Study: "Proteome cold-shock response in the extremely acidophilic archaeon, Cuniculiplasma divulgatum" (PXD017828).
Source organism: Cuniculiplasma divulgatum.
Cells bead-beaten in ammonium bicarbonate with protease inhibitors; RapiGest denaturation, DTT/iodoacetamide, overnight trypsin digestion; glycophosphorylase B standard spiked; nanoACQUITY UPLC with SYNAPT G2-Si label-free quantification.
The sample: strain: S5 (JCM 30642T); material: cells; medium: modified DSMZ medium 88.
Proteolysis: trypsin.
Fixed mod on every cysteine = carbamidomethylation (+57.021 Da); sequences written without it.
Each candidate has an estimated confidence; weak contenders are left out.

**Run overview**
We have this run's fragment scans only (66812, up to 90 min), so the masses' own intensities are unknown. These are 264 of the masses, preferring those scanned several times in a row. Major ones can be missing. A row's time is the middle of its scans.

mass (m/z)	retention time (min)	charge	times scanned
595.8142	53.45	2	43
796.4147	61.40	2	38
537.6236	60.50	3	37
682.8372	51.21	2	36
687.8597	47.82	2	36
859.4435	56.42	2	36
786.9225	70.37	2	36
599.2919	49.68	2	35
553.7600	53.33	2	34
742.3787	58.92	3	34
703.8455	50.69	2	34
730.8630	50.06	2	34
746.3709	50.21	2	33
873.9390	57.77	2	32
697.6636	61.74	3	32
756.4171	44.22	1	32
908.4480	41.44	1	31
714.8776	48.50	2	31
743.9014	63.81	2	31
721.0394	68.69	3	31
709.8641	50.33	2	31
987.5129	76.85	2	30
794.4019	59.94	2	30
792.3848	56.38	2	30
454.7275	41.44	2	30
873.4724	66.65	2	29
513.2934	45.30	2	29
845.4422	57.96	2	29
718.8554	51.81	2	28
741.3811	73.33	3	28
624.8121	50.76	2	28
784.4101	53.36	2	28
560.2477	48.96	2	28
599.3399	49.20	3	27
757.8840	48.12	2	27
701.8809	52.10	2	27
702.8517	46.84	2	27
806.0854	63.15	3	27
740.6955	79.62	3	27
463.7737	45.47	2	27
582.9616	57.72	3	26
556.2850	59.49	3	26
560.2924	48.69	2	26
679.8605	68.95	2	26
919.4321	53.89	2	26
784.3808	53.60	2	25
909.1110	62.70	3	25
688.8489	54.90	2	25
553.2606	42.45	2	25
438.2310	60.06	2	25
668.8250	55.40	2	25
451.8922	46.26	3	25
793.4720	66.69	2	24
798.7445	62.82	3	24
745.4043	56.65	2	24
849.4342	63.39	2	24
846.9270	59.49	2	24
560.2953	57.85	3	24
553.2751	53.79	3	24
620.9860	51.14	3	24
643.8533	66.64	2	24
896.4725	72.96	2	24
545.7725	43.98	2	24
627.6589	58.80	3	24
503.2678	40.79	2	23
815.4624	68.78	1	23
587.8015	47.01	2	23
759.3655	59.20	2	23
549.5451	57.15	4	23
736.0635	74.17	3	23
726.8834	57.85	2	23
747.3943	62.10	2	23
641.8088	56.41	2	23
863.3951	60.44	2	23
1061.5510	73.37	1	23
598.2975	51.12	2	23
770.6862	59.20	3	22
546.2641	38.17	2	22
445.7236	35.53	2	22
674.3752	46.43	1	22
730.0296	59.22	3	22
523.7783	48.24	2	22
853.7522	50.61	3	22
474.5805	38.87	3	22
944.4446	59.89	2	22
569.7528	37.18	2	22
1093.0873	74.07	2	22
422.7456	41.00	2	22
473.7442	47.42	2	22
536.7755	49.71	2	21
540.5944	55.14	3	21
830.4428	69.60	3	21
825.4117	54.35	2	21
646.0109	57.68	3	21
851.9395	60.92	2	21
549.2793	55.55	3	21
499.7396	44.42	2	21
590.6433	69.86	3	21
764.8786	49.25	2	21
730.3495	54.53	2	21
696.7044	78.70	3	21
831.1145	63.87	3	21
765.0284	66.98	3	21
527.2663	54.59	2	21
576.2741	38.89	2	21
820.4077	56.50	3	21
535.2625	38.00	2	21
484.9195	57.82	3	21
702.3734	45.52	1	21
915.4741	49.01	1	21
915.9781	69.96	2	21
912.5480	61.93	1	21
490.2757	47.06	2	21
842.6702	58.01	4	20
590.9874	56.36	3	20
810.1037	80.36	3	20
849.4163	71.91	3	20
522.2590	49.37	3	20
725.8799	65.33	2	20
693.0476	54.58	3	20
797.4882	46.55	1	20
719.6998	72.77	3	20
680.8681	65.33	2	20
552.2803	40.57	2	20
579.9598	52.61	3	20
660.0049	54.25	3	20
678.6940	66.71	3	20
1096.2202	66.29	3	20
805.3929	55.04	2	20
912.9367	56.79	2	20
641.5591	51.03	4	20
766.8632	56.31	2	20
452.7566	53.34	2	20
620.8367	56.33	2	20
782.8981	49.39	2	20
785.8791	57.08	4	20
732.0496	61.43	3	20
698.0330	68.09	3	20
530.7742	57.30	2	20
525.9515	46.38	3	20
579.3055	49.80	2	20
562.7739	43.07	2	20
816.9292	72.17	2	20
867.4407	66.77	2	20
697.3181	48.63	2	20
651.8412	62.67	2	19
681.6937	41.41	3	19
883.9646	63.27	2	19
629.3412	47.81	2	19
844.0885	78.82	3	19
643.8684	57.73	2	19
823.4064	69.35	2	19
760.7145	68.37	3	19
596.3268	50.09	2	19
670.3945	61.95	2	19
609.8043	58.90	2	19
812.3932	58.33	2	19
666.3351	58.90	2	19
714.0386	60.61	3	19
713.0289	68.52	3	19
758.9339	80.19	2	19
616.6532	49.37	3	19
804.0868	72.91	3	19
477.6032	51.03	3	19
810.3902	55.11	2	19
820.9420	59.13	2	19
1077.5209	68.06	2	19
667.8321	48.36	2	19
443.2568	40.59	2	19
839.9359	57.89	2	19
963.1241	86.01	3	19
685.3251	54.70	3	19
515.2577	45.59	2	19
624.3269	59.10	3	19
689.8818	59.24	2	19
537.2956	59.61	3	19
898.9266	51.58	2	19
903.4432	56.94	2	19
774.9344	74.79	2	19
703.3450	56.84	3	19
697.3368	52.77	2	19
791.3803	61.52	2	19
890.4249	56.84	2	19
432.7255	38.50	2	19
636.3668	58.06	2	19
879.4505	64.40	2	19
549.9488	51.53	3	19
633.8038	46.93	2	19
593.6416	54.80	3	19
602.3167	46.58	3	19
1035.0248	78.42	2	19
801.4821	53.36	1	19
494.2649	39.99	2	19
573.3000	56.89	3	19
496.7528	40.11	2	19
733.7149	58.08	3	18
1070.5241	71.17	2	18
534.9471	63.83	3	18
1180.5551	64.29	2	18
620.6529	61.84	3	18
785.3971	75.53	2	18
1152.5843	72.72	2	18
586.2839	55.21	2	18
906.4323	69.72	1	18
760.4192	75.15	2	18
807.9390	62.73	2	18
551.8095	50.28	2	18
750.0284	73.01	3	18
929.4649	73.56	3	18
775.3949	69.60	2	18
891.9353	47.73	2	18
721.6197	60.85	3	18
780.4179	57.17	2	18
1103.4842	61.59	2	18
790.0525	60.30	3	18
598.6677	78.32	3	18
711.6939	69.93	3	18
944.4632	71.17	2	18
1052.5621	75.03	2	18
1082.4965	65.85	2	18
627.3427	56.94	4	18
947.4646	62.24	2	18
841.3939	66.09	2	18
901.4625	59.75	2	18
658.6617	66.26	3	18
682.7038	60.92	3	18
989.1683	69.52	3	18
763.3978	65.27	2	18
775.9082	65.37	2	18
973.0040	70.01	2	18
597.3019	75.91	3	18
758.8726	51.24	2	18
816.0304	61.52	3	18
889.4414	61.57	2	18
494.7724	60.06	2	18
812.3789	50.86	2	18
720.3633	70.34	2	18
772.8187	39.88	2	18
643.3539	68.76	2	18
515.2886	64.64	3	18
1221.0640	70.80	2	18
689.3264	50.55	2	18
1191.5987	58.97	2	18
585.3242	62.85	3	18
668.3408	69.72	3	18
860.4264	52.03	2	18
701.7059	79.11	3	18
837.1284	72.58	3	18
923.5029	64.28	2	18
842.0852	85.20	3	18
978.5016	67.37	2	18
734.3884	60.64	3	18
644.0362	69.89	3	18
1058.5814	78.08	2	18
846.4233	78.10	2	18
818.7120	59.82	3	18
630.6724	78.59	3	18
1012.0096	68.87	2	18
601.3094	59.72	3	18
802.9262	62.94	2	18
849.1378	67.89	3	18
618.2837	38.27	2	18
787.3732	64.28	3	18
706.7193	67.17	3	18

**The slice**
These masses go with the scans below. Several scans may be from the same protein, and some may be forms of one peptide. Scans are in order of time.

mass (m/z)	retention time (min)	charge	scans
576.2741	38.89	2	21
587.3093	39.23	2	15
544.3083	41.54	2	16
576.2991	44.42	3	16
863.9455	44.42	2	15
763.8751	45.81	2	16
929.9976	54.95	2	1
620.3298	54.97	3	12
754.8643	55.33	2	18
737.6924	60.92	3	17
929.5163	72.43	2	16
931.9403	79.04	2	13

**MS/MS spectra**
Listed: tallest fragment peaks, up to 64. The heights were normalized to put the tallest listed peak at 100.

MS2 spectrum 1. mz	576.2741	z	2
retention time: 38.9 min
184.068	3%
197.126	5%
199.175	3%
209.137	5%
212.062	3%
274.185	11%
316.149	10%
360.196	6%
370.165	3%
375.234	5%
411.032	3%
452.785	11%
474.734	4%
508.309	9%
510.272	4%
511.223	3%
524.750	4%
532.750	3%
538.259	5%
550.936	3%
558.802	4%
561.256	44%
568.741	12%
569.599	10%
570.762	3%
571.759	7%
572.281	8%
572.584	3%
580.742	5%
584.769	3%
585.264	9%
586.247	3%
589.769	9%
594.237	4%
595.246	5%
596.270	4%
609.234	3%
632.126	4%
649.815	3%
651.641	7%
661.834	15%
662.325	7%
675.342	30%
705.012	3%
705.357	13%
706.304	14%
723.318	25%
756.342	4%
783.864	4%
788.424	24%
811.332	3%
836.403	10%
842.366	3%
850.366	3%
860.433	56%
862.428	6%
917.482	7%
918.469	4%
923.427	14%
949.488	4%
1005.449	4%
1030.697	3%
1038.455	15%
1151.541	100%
Possible identities:
1. IDSMNSESIR [fair, 75%]
Protein: Uncharacterized protein (CSP5_1155, A0A1N5UYL4), if the peptide is right
Fragment assignments: 316.15 is b3 | 375.23 is y3 | 511.22 is y9-NH3++ | 705.36 is y6 | 836.40 is y7 | 923.43 is y8 | 1038.46 is y9 | 1151.54 is parent

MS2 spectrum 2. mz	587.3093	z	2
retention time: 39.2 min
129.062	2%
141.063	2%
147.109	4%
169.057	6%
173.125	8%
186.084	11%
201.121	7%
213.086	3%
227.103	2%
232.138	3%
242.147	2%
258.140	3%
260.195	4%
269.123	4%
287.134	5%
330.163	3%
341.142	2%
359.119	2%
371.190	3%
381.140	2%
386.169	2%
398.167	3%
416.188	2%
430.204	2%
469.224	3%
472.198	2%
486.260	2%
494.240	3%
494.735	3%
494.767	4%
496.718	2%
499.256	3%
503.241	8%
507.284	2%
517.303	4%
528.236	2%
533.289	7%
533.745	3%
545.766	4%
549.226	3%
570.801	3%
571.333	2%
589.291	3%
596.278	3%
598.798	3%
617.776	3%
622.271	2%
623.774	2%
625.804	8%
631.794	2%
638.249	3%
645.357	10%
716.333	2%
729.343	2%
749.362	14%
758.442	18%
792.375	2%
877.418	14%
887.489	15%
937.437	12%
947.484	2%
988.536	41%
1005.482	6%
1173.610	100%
Possible identities:
1. GQTEIQQEIK [firm, 99%]
Protein: Twin-arginine translocase subunit TatA (CPM_1692, A0A1N5W9T4)
Fragment assignments: 186.08 is b2 | 260.20 is y2 | 269.12 is b3-H2O | 287.13 is b3 | 371.19 is int. EIQ | 386.17 is int. QQE | 398.17 is b4-H2O | 486.26 is y8-NH3++ | 494.77 is y8++ | 517.30 is y4 | 645.36 is y5 | 758.44 is y6 | 887.49 is y7 | 988.54 is y8 | 1173.61 is parent

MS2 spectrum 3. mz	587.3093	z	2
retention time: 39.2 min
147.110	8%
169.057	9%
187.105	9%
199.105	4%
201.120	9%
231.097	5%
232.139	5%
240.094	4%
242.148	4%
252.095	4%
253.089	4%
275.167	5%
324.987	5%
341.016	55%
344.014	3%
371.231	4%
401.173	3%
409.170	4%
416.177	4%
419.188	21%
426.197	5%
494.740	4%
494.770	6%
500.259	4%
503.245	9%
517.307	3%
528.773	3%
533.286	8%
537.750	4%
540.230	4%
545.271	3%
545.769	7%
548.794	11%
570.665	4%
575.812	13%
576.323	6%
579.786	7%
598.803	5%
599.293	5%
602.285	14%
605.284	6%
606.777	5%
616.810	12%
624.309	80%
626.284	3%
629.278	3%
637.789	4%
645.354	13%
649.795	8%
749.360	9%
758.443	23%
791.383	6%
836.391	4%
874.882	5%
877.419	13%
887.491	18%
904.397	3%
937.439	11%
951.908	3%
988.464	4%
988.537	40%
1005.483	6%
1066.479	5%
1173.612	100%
Same precursor as scan 2 and at about the same time. Shared peaks include scan 2's y4, y5, y6, y7, y8 and y8++.
Possible identities:
1. GQTEIQQEIK [firm, 99%]
Protein: Twin-arginine translocase subunit TatA (CPM_1692, A0A1N5W9T4)
Fragment assignments: 169.06 is b2-NH3 | 371.23 is y3-H2O | 416.18 is b4 | 494.77 is y8++ | 517.31 is y4 | 645.35 is y5 | 758.44 is y6 | 887.49 is y7 | 988.54 is y8 | 1173.61 is parent

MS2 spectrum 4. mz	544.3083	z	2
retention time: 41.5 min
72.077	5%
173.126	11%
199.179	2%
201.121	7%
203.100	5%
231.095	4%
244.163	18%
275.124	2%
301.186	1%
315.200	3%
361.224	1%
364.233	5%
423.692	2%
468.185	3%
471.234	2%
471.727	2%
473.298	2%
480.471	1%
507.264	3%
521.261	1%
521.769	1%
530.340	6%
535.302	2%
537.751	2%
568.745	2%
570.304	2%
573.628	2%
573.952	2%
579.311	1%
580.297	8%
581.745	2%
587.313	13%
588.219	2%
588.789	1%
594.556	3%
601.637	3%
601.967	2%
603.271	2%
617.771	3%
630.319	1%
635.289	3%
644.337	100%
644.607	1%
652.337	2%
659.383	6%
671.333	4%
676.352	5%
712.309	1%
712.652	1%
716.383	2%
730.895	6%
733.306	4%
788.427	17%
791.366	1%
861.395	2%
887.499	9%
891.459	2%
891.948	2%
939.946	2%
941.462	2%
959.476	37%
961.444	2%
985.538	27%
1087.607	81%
Possible identities:
1. ISLDLENKR [good, 85%]
Protein: Uncharacterized protein (CSP5_1155, A0A1N5UYL4)
Fragment assignments: 173.13 is a2 | 201.12 is b2 | 535.30 is parent-H2O++ | 659.38 is y5 | 887.50 is y7 | 1087.61 is parent

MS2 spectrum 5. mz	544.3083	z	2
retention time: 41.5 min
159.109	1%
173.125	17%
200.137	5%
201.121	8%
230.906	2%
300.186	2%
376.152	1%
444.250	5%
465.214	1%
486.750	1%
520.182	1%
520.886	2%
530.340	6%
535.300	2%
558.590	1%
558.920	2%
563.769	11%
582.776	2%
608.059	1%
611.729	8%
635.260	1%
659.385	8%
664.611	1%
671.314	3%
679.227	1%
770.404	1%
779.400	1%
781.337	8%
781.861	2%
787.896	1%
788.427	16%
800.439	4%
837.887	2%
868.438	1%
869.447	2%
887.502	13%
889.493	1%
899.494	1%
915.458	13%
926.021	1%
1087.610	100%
The same precursor as scan 4 and at about the same time. Recurring here: scan 4's b2, y5 and y7.
Possible identities:
1. ISLDLENKR [fair, 80%]
Protein: Uncharacterized protein (CSP5_1155, A0A1N5UYL4), if the peptide is right
Fragment assignments: 173.13 is a2 | 201.12 is b2 | 444.25 is y7++ | 535.30 is parent-H2O++ | 659.39 is y5 | 887.50 is y7 | 1087.61 is parent

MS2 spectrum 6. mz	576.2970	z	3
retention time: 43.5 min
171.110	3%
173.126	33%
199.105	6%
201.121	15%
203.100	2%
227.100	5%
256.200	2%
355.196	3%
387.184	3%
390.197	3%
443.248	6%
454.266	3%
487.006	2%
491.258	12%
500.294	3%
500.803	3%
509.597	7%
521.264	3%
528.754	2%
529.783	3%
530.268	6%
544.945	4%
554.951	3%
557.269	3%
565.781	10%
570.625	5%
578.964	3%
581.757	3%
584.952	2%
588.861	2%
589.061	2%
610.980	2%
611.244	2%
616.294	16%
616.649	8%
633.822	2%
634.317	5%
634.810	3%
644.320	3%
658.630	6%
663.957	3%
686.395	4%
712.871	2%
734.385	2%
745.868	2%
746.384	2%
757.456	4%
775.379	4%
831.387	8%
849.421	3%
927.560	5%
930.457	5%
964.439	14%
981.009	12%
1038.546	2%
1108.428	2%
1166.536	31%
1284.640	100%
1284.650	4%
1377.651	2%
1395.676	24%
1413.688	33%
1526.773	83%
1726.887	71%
Possible identities:
1. SLLEPEKVNTPENEK [firm, 99%]
Protein: Twin-arginine translocase subunit TatA (CPM_1692, A0A1N5W9T4)
Fragment assignments: 173.13 is a2 | 201.12 is b2 | 355.20 is int. PEK | 390.20 is y3 | 443.25 is b4 | 454.27 is int. PEKV | 509.60 is y13+++ | 521.26 is y9-NH3++ | 529.78 is y9++ | 570.63 is parent-NH3+++ | 616.29 is y5 | 633.82 is y11-H2O++ | 634.32 is y11-NH3++ | 831.39 is y7 | 930.46 is y8 | 1284.64 is y11 | 1395.68 is y12-H2O | 1413.69 is y12 | 1526.77 is y13 | 1726.89 is parent

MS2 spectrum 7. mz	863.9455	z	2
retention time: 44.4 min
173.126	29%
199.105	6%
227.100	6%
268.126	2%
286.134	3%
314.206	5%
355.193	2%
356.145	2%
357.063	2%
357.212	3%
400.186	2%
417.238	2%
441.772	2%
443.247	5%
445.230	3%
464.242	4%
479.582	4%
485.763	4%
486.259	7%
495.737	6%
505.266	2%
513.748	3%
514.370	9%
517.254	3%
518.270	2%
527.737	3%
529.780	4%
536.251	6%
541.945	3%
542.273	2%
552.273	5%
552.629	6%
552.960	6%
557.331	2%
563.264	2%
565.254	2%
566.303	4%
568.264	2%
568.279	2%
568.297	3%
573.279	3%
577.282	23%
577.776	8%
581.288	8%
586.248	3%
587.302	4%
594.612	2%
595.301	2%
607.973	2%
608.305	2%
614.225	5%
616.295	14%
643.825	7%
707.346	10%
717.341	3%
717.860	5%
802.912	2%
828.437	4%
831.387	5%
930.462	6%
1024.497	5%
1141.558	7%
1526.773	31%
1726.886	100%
The same neutral mass as scan 6, at another charge. Shared peaks include that scan's b4, y5, y7, y8, y9++ and y13.
Possible identities:
1. SLLEPEKVNTPENEK [firm, 99%]
Protein: Twin-arginine translocase subunit TatA (CPM_1692, A0A1N5W9T4)
Fragment assignments: 173.13 is a2 | 314.21 is b3 | 356.15 is int. EPE | 357.21 is int. EKV | 443.25 is b4 | 529.78 is y9++ | 616.30 is y5 | 707.35 is y12++ | 717.34 is y6 | 717.86 is b13-NH3++ | 831.39 is y7 | 930.46 is y8 | 1526.77 is y13 | 1726.89 is parent

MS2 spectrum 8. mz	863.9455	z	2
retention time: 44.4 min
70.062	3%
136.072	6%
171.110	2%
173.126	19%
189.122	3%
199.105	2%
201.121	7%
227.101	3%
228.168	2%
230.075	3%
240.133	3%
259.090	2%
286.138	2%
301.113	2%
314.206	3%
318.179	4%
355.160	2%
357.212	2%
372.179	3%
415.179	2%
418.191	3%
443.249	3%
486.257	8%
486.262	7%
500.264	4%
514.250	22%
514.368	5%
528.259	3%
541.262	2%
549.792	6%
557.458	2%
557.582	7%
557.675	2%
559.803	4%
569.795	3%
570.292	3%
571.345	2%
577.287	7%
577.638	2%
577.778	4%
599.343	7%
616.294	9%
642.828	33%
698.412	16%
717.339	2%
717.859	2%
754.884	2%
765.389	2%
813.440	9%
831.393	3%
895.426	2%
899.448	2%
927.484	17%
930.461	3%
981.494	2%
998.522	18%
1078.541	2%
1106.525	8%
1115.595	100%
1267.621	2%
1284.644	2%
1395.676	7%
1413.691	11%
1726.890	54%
Same precursor as scan 7 and at about the same time. Shared peaks include that scan's b3, b4, y5, y6, y7 and y8.
Possible identities:
1. SLLEPEKVNTPENEK [firm, 99%]
Protein: Twin-arginine translocase subunit TatA (CPM_1692, A0A1N5W9T4)
Fragment assignments: 70.06 is imm. P | 173.13 is a2 | 201.12 is b2 | 314.21 is b3 | 357.21 is int. EKV | 443.25 is b4 | 616.29 is y5 | 642.83 is y11++ | 717.34 is y6 | 717.86 is b13-NH3++ | 754.88 is y13-H2O++ | 831.39 is y7 | 930.46 is y8 | 1267.62 is y11-NH3 | 1284.64 is y11 | 1395.68 is y12-H2O | 1413.69 is y12 | 1726.89 is parent

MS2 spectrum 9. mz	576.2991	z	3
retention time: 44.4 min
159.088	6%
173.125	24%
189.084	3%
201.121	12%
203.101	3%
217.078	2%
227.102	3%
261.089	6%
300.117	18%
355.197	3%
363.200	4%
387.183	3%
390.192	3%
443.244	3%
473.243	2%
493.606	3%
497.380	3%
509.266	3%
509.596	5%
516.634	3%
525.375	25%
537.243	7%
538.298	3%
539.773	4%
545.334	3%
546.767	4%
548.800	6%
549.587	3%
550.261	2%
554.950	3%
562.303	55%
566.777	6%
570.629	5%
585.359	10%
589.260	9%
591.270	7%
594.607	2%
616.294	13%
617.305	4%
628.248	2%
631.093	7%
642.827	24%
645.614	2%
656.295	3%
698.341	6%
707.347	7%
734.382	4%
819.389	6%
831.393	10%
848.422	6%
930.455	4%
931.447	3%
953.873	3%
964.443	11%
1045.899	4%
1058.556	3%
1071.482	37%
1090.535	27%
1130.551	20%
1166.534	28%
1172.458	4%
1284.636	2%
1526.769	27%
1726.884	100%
The same neutral mass as scan 7, in a different charge state and at about the same time. Shared peaks include scan 7's b4, y5, y7, y8, y12++ and y13.
Possible identities:
1. SLLEPEKVNTPENEK [firm, 99%]
Protein: Twin-arginine translocase subunit TatA (CPM_1692, A0A1N5W9T4)
Fragment assignments: 173.13 is a2 | 201.12 is b2 | 355.20 is int. PEK | 390.19 is y3 | 443.24 is b4 | 509.60 is y13+++ | 570.63 is parent-NH3+++ | 616.29 is y5 | 642.83 is y11++ | 698.34 is y12-H2O++ | 707.35 is y12++ | 831.39 is y7 | 930.46 is y8 | 1058.56 is y9 | 1284.64 is y11 | 1526.77 is y13 | 1726.88 is parent

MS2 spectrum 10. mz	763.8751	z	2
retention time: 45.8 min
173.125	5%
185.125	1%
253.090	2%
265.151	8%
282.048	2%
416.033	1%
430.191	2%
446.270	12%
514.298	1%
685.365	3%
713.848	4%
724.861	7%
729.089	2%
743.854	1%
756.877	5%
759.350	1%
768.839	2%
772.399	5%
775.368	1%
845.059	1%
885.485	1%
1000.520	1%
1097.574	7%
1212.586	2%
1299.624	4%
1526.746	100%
Possible identities:
1. LNSDPDISGNPELR [good, 90%]
Protein: Uncharacterized protein (CSP5_1155, A0A1N5UYL4)
Fragment assignments: 430.19 is b4 | 514.30 is y4 | 685.37 is y6 | 772.40 is y7 | 885.49 is y8 | 1000.52 is y9 | 1097.57 is y10 | 1212.59 is y11 | 1299.62 is y12 | 1526.75 is parent

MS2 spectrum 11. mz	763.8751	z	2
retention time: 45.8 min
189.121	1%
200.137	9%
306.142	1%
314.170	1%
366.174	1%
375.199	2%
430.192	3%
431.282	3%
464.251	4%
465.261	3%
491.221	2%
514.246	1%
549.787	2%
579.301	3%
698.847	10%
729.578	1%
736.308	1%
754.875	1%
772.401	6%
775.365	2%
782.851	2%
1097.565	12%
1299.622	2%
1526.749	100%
The same precursor as scan 10 and at about the same time. Recurring here: that scan's b4, y7, y10 and y12.
Possible identities:
1. LNSDPDISGNPELR [tentative, 60%]
Protein: Uncharacterized protein (CSP5_1155, A0A1N5UYL4), if the peptide is right
Fragment assignments: 200.14 is a2 | 430.19 is b4 | 754.88 is parent-H2O++ | 772.40 is y7 | 1097.57 is y10 | 1299.62 is y12 | 1526.75 is parent

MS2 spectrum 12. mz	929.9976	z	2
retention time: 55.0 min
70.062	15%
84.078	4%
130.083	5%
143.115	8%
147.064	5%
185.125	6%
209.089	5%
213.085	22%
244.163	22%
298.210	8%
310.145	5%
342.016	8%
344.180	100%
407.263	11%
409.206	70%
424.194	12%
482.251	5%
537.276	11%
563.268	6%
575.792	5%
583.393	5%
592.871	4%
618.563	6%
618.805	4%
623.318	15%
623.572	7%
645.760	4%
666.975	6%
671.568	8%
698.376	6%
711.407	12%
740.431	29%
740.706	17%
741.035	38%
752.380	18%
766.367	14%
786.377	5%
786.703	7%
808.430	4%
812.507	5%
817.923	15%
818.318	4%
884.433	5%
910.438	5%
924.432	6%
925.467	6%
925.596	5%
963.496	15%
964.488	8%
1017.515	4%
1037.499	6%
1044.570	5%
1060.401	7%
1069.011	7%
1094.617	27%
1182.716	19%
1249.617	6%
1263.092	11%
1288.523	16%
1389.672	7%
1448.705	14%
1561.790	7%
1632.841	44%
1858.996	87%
Possible identities:
1. LIALAQSMGIETSGKDPK [good, 90%]
Protein: Twin-arginine translocase subunit TatA (CPM_1692, A0A1N5W9T4)
Fragment assignments: 244.16 is y2 | 298.21 is b3 | 808.43 is b16++ | 1249.62 is y12 | 1448.71 is y14 | 1561.79 is y15 | 1632.84 is y16 | 1859.00 is parent

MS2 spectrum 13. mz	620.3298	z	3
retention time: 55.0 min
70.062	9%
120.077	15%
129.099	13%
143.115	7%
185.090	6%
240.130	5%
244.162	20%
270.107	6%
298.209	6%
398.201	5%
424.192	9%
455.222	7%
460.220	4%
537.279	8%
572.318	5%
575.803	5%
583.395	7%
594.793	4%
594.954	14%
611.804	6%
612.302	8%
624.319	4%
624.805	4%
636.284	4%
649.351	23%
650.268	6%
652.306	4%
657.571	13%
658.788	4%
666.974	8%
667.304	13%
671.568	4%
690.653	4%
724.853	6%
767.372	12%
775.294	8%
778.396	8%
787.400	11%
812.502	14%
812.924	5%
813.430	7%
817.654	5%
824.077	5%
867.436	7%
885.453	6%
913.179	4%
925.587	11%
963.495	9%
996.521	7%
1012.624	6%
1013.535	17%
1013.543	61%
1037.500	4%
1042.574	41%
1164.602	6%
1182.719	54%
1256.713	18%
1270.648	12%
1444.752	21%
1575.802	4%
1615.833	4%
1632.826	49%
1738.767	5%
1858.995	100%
The same neutral mass as scan 12, at another charge and at about the same time. Shared peaks include that scan's b3, y2 and y16.
Possible identities:
1. LIALAQSMGIETSGKDPK [tentative, 60%]
Protein: Twin-arginine translocase subunit TatA (CPM_1692, A0A1N5W9T4), if the peptide is right
Fragment assignments: 244.16 is y2 | 298.21 is b3 | 724.85 is y14++ | 1013.54 is y10-H2O | 1615.83 is b16 | 1632.83 is y16 | 1859.00 is parent

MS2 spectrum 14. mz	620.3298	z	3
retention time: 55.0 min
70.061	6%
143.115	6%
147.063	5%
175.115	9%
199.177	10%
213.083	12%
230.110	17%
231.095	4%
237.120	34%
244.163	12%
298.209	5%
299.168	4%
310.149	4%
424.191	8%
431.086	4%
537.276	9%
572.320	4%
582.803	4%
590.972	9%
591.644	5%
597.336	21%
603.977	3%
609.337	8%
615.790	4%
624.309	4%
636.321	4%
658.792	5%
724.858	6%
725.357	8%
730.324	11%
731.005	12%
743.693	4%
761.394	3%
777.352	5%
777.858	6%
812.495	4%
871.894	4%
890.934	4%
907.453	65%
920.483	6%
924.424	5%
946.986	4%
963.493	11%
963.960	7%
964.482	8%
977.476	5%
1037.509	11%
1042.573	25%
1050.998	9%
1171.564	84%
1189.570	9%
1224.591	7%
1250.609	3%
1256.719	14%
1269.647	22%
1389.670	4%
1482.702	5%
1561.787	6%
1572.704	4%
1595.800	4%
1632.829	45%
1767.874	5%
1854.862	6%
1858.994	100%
Same neutral mass as scan 12, at another charge and at about the same time. Shared peaks include scan 12's b3, y2, y15 and y16.
Possible identities:
1. LIALAQSMGIETSGKDPK [tentative, 60%]
Protein: Twin-arginine translocase subunit TatA (CPM_1692, A0A1N5W9T4), if the peptide is right
Fragment assignments: 199.18 is a2 | 244.16 is y2 | 298.21 is b3 | 724.86 is y14++ | 725.36 is y14++ isotope | 1561.79 is y15 | 1632.83 is y16 | 1858.99 is parent

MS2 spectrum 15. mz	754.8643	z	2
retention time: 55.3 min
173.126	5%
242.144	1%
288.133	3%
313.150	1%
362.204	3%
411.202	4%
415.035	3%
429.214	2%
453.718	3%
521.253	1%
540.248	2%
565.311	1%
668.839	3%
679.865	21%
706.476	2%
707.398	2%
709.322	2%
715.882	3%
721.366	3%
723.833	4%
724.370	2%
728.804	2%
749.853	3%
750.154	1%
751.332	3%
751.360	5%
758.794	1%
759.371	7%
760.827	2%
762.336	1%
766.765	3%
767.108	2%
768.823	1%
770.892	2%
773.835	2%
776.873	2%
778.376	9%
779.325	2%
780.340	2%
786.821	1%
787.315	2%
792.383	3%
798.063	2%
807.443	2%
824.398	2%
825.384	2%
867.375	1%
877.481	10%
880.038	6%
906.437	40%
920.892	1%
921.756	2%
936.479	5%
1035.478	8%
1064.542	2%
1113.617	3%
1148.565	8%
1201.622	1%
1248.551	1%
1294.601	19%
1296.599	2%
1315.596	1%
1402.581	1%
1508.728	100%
Possible identities:
1. TIDDQEIEQYVR [good, 90%]
Protein: Uncharacterized protein (CSP5_1155, A0A1N5UYL4)
Fragment assignments: 565.31 is y4 | 807.44 is y6 | 936.48 is y7 | 1064.54 is y8 | 1294.60 is y10 | 1508.73 is parent

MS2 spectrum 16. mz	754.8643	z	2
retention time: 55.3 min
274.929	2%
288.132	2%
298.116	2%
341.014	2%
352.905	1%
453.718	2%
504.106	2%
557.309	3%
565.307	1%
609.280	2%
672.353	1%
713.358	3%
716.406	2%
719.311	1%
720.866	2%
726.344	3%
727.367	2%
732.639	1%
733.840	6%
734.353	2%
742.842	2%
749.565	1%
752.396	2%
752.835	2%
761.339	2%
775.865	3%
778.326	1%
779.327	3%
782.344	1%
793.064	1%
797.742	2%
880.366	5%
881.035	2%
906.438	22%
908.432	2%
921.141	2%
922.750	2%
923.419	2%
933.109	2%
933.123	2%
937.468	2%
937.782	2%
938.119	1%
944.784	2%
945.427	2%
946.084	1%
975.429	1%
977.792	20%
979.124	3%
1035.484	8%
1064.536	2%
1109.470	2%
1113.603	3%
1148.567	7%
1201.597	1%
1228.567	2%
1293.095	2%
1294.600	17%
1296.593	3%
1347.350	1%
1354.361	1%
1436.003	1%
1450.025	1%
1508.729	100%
The same precursor as scan 15 and at about the same time. Shared peaks include that scan's y4, y8 and y10.
Possible identities:
1. TIDDQEIEQYVR [good, 90%]
Protein: Uncharacterized protein (CSP5_1155, A0A1N5UYL4)
Fragment assignments: 565.31 is y4 | 1064.54 is y8 | 1294.60 is y10 | 1508.73 is parent

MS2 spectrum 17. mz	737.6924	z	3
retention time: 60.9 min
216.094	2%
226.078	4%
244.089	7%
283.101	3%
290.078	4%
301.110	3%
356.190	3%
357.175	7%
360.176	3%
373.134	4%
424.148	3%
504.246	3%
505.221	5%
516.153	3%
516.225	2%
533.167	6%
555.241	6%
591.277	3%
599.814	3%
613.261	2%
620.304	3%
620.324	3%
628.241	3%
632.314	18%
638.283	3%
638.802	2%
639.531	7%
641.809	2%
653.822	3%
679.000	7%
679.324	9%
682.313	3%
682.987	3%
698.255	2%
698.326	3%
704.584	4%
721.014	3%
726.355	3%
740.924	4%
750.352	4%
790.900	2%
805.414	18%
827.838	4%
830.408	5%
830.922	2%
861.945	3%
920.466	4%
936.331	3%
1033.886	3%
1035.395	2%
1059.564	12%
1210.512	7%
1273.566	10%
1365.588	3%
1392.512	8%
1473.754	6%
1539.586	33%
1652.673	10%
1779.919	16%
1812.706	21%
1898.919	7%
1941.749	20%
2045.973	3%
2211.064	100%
Possible identities:
1. EGNMGIGIDQHPFNNIDLAR [good, 90%]
Protein: Uncharacterized protein (CSP5_1155, A0A1N5UYL4)
Fragment assignments: 283.10 is b3-H2O | 301.11 is b3 | 805.41 is y14++ | 861.95 is y15++ | 1059.56 is y9 | 1779.92 is y16 | 2211.06 is parent

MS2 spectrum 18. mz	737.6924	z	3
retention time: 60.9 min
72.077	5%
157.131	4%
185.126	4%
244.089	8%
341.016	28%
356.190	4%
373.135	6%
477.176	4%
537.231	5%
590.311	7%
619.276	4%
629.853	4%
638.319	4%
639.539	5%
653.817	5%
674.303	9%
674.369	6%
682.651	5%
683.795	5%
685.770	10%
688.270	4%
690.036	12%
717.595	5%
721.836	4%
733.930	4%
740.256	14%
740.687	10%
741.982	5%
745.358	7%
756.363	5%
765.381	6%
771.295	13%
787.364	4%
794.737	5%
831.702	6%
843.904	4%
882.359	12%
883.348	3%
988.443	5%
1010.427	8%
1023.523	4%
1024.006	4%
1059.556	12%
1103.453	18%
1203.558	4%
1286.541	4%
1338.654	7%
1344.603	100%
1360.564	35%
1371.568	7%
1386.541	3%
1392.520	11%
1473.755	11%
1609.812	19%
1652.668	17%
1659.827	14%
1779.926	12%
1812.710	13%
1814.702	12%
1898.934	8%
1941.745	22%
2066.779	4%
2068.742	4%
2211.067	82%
Possible identities:
1. EGNMGIGIDQHPFNNIDLAR [tentative, 60%]
Protein: Uncharacterized protein (CSP5_1155, A0A1N5UYL4), if the peptide is right
Fragment assignments: 590.31 is y10-NH3++ | 1059.56 is y9 | 1609.81 is y14 | 1779.93 is y16 | 2211.07 is parent

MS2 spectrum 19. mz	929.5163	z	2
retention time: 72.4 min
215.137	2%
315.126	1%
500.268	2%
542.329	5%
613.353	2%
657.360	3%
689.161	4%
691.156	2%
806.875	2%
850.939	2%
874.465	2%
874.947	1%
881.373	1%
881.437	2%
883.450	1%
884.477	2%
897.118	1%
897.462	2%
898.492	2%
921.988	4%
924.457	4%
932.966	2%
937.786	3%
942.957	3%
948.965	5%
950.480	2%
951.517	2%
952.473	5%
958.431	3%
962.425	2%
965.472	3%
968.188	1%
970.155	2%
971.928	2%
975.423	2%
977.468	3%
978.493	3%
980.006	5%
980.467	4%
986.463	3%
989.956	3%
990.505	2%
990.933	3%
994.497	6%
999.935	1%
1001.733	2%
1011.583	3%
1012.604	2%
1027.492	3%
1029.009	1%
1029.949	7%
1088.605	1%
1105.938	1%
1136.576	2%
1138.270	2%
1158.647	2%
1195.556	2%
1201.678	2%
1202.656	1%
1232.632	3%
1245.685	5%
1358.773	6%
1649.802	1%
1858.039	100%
Possible identities:
1. ITEGVISFIQIDPGQIK [good, 90%]
Protein: Uncharacterized protein (CSP5_1155, A0A1N5UYL4)
Fragment assignments: 215.14 is b2 | 500.27 is b5 | 542.33 is y5 | 613.35 is b6 | 657.36 is y6 | 898.49 is y8 | 1011.58 is y9 | 1088.61 is b10 | 1158.65 is y10 | 1201.68 is b11 | 1245.69 is y11 | 1358.77 is y12 | 1858.04 is parent

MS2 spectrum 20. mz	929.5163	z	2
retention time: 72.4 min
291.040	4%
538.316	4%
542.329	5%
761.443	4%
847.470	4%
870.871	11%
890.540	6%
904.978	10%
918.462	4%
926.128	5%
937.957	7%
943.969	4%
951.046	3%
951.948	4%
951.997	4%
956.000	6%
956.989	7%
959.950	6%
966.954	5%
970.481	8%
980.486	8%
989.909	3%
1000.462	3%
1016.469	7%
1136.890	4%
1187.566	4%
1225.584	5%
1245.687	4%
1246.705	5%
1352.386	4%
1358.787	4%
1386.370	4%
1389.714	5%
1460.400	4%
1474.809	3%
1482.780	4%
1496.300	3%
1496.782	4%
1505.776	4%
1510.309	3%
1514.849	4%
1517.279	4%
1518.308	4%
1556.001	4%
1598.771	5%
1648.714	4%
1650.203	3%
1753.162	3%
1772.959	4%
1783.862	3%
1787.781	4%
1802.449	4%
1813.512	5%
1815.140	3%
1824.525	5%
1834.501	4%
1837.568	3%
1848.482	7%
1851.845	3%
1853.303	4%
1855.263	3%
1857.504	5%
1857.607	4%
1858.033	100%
The same precursor as scan 19 and at about the same time. Shared peaks include scan 19's y5, y11 and y12.
Possible identities:
1. ITEGVISFIQIDPGQIK [good, 90%]
Protein: Uncharacterized protein (CSP5_1155, A0A1N5UYL4)
Fragment assignments: 542.33 is y5 | 847.47 is b8 | 1245.69 is y11 | 1358.79 is y12 | 1514.85 is y14 | 1858.03 is parent

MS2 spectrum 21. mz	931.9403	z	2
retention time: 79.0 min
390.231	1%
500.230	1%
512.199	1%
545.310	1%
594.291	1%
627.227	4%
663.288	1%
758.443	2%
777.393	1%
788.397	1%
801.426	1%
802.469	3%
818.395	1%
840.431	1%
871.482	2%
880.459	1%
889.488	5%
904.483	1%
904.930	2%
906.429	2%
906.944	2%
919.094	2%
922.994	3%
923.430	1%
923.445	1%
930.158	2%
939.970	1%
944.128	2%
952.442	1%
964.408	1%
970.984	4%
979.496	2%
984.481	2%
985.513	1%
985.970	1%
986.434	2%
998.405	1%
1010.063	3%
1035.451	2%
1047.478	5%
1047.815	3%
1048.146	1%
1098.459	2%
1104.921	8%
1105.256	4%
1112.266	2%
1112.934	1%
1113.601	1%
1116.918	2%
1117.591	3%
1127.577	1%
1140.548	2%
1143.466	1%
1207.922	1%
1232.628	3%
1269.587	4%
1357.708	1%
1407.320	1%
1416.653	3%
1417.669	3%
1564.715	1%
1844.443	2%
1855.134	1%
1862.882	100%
Possible identities:
1. EVAFFETAESLFTDEK [tentative, 60%]
Protein: Uncharacterized protein (CSP5_1155, A0A1N5UYL4), if the peptide is right
Fragment assignments: 594.29 is b5 | 923.43 is parent-NH3++ | 1140.55 is y10 | 1269.59 is y11 | 1416.65 is y12

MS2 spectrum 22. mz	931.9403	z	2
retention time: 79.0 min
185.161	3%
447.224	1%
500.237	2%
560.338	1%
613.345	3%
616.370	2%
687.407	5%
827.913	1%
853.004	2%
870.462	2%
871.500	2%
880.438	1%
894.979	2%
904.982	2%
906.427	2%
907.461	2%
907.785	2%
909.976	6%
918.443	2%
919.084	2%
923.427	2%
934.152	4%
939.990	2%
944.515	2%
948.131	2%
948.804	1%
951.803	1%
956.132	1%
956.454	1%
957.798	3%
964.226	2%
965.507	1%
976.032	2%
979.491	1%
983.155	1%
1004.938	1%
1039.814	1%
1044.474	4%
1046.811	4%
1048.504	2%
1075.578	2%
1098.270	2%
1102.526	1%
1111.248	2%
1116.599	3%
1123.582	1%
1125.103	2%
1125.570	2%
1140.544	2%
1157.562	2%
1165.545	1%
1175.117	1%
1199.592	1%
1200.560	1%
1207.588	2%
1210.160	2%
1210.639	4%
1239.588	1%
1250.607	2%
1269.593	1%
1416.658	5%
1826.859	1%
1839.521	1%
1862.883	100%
Possible identities:
1. EVAFFETAESLFTDEK [tentative, 60%]
Protein: Uncharacterized protein (CSP5_1155, A0A1N5UYL4), if the peptide is right
Fragment assignments: 447.22 is b4 | 923.43 is parent-NH3++ | 1140.54 is y10 | 1269.59 is y11 | 1416.66 is y12

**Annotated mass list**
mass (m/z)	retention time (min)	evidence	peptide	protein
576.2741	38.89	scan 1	IDSMNSESIR (uncertain)	Uncharacterized protein (A0A1N5UYL4), if the peptide is right
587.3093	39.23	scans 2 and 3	GQTEIQQEIK	Twin-arginine translocase subunit TatA (A0A1N5W9T4)
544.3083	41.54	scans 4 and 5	ISLDLENKR	Uncharacterized protein (A0A1N5UYL4)
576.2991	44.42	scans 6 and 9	SLLEPEKVNTPENEK	Twin-arginine translocase subunit TatA (A0A1N5W9T4)
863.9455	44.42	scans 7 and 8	SLLEPEKVNTPENEK	Twin-arginine translocase subunit TatA (A0A1N5W9T4)
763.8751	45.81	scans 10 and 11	LNSDPDISGNPELR	Uncharacterized protein (A0A1N5UYL4)
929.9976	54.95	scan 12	LIALAQSMGIETSGKDPK	Twin-arginine translocase subunit TatA (A0A1N5W9T4)
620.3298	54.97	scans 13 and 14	LIALAQSMGIETSGKDPK (uncertain)	Twin-arginine translocase subunit TatA (A0A1N5W9T4), if the peptide is right
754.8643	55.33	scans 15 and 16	TIDDQEIEQYVR	Uncharacterized protein (A0A1N5UYL4)
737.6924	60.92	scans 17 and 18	EGNMGIGIDQHPFNNIDLAR	Uncharacterized protein (A0A1N5UYL4)
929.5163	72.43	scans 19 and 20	ITEGVISFIQIDPGQIK	Uncharacterized protein (A0A1N5UYL4)
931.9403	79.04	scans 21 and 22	EVAFFETAESLFTDEK (uncertain)	Uncharacterized protein (A0A1N5UYL4), if the peptide is right

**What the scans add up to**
- Scans 2, 3, 6, 7, 8, 9 and 12: 3 peptides of Twin-arginine translocase subunit TatA (CPM_1692, A0A1N5W9T4). These scans cover residues 42-51 and 53-85 of its 99 residues. Scans 13 and 14 may belong here too.
- Scans 4, 10, 15, 16, 17, 19 and 20: 5 peptides of Uncharacterized protein (CSP5_1155, A0A1N5UYL4). These scans cover residues 84-95, 179-195, 207-215, 286-299 and 454-473 of its 620 residues. Scans 1, 5, 11, 18, 21 and 22 may belong here too.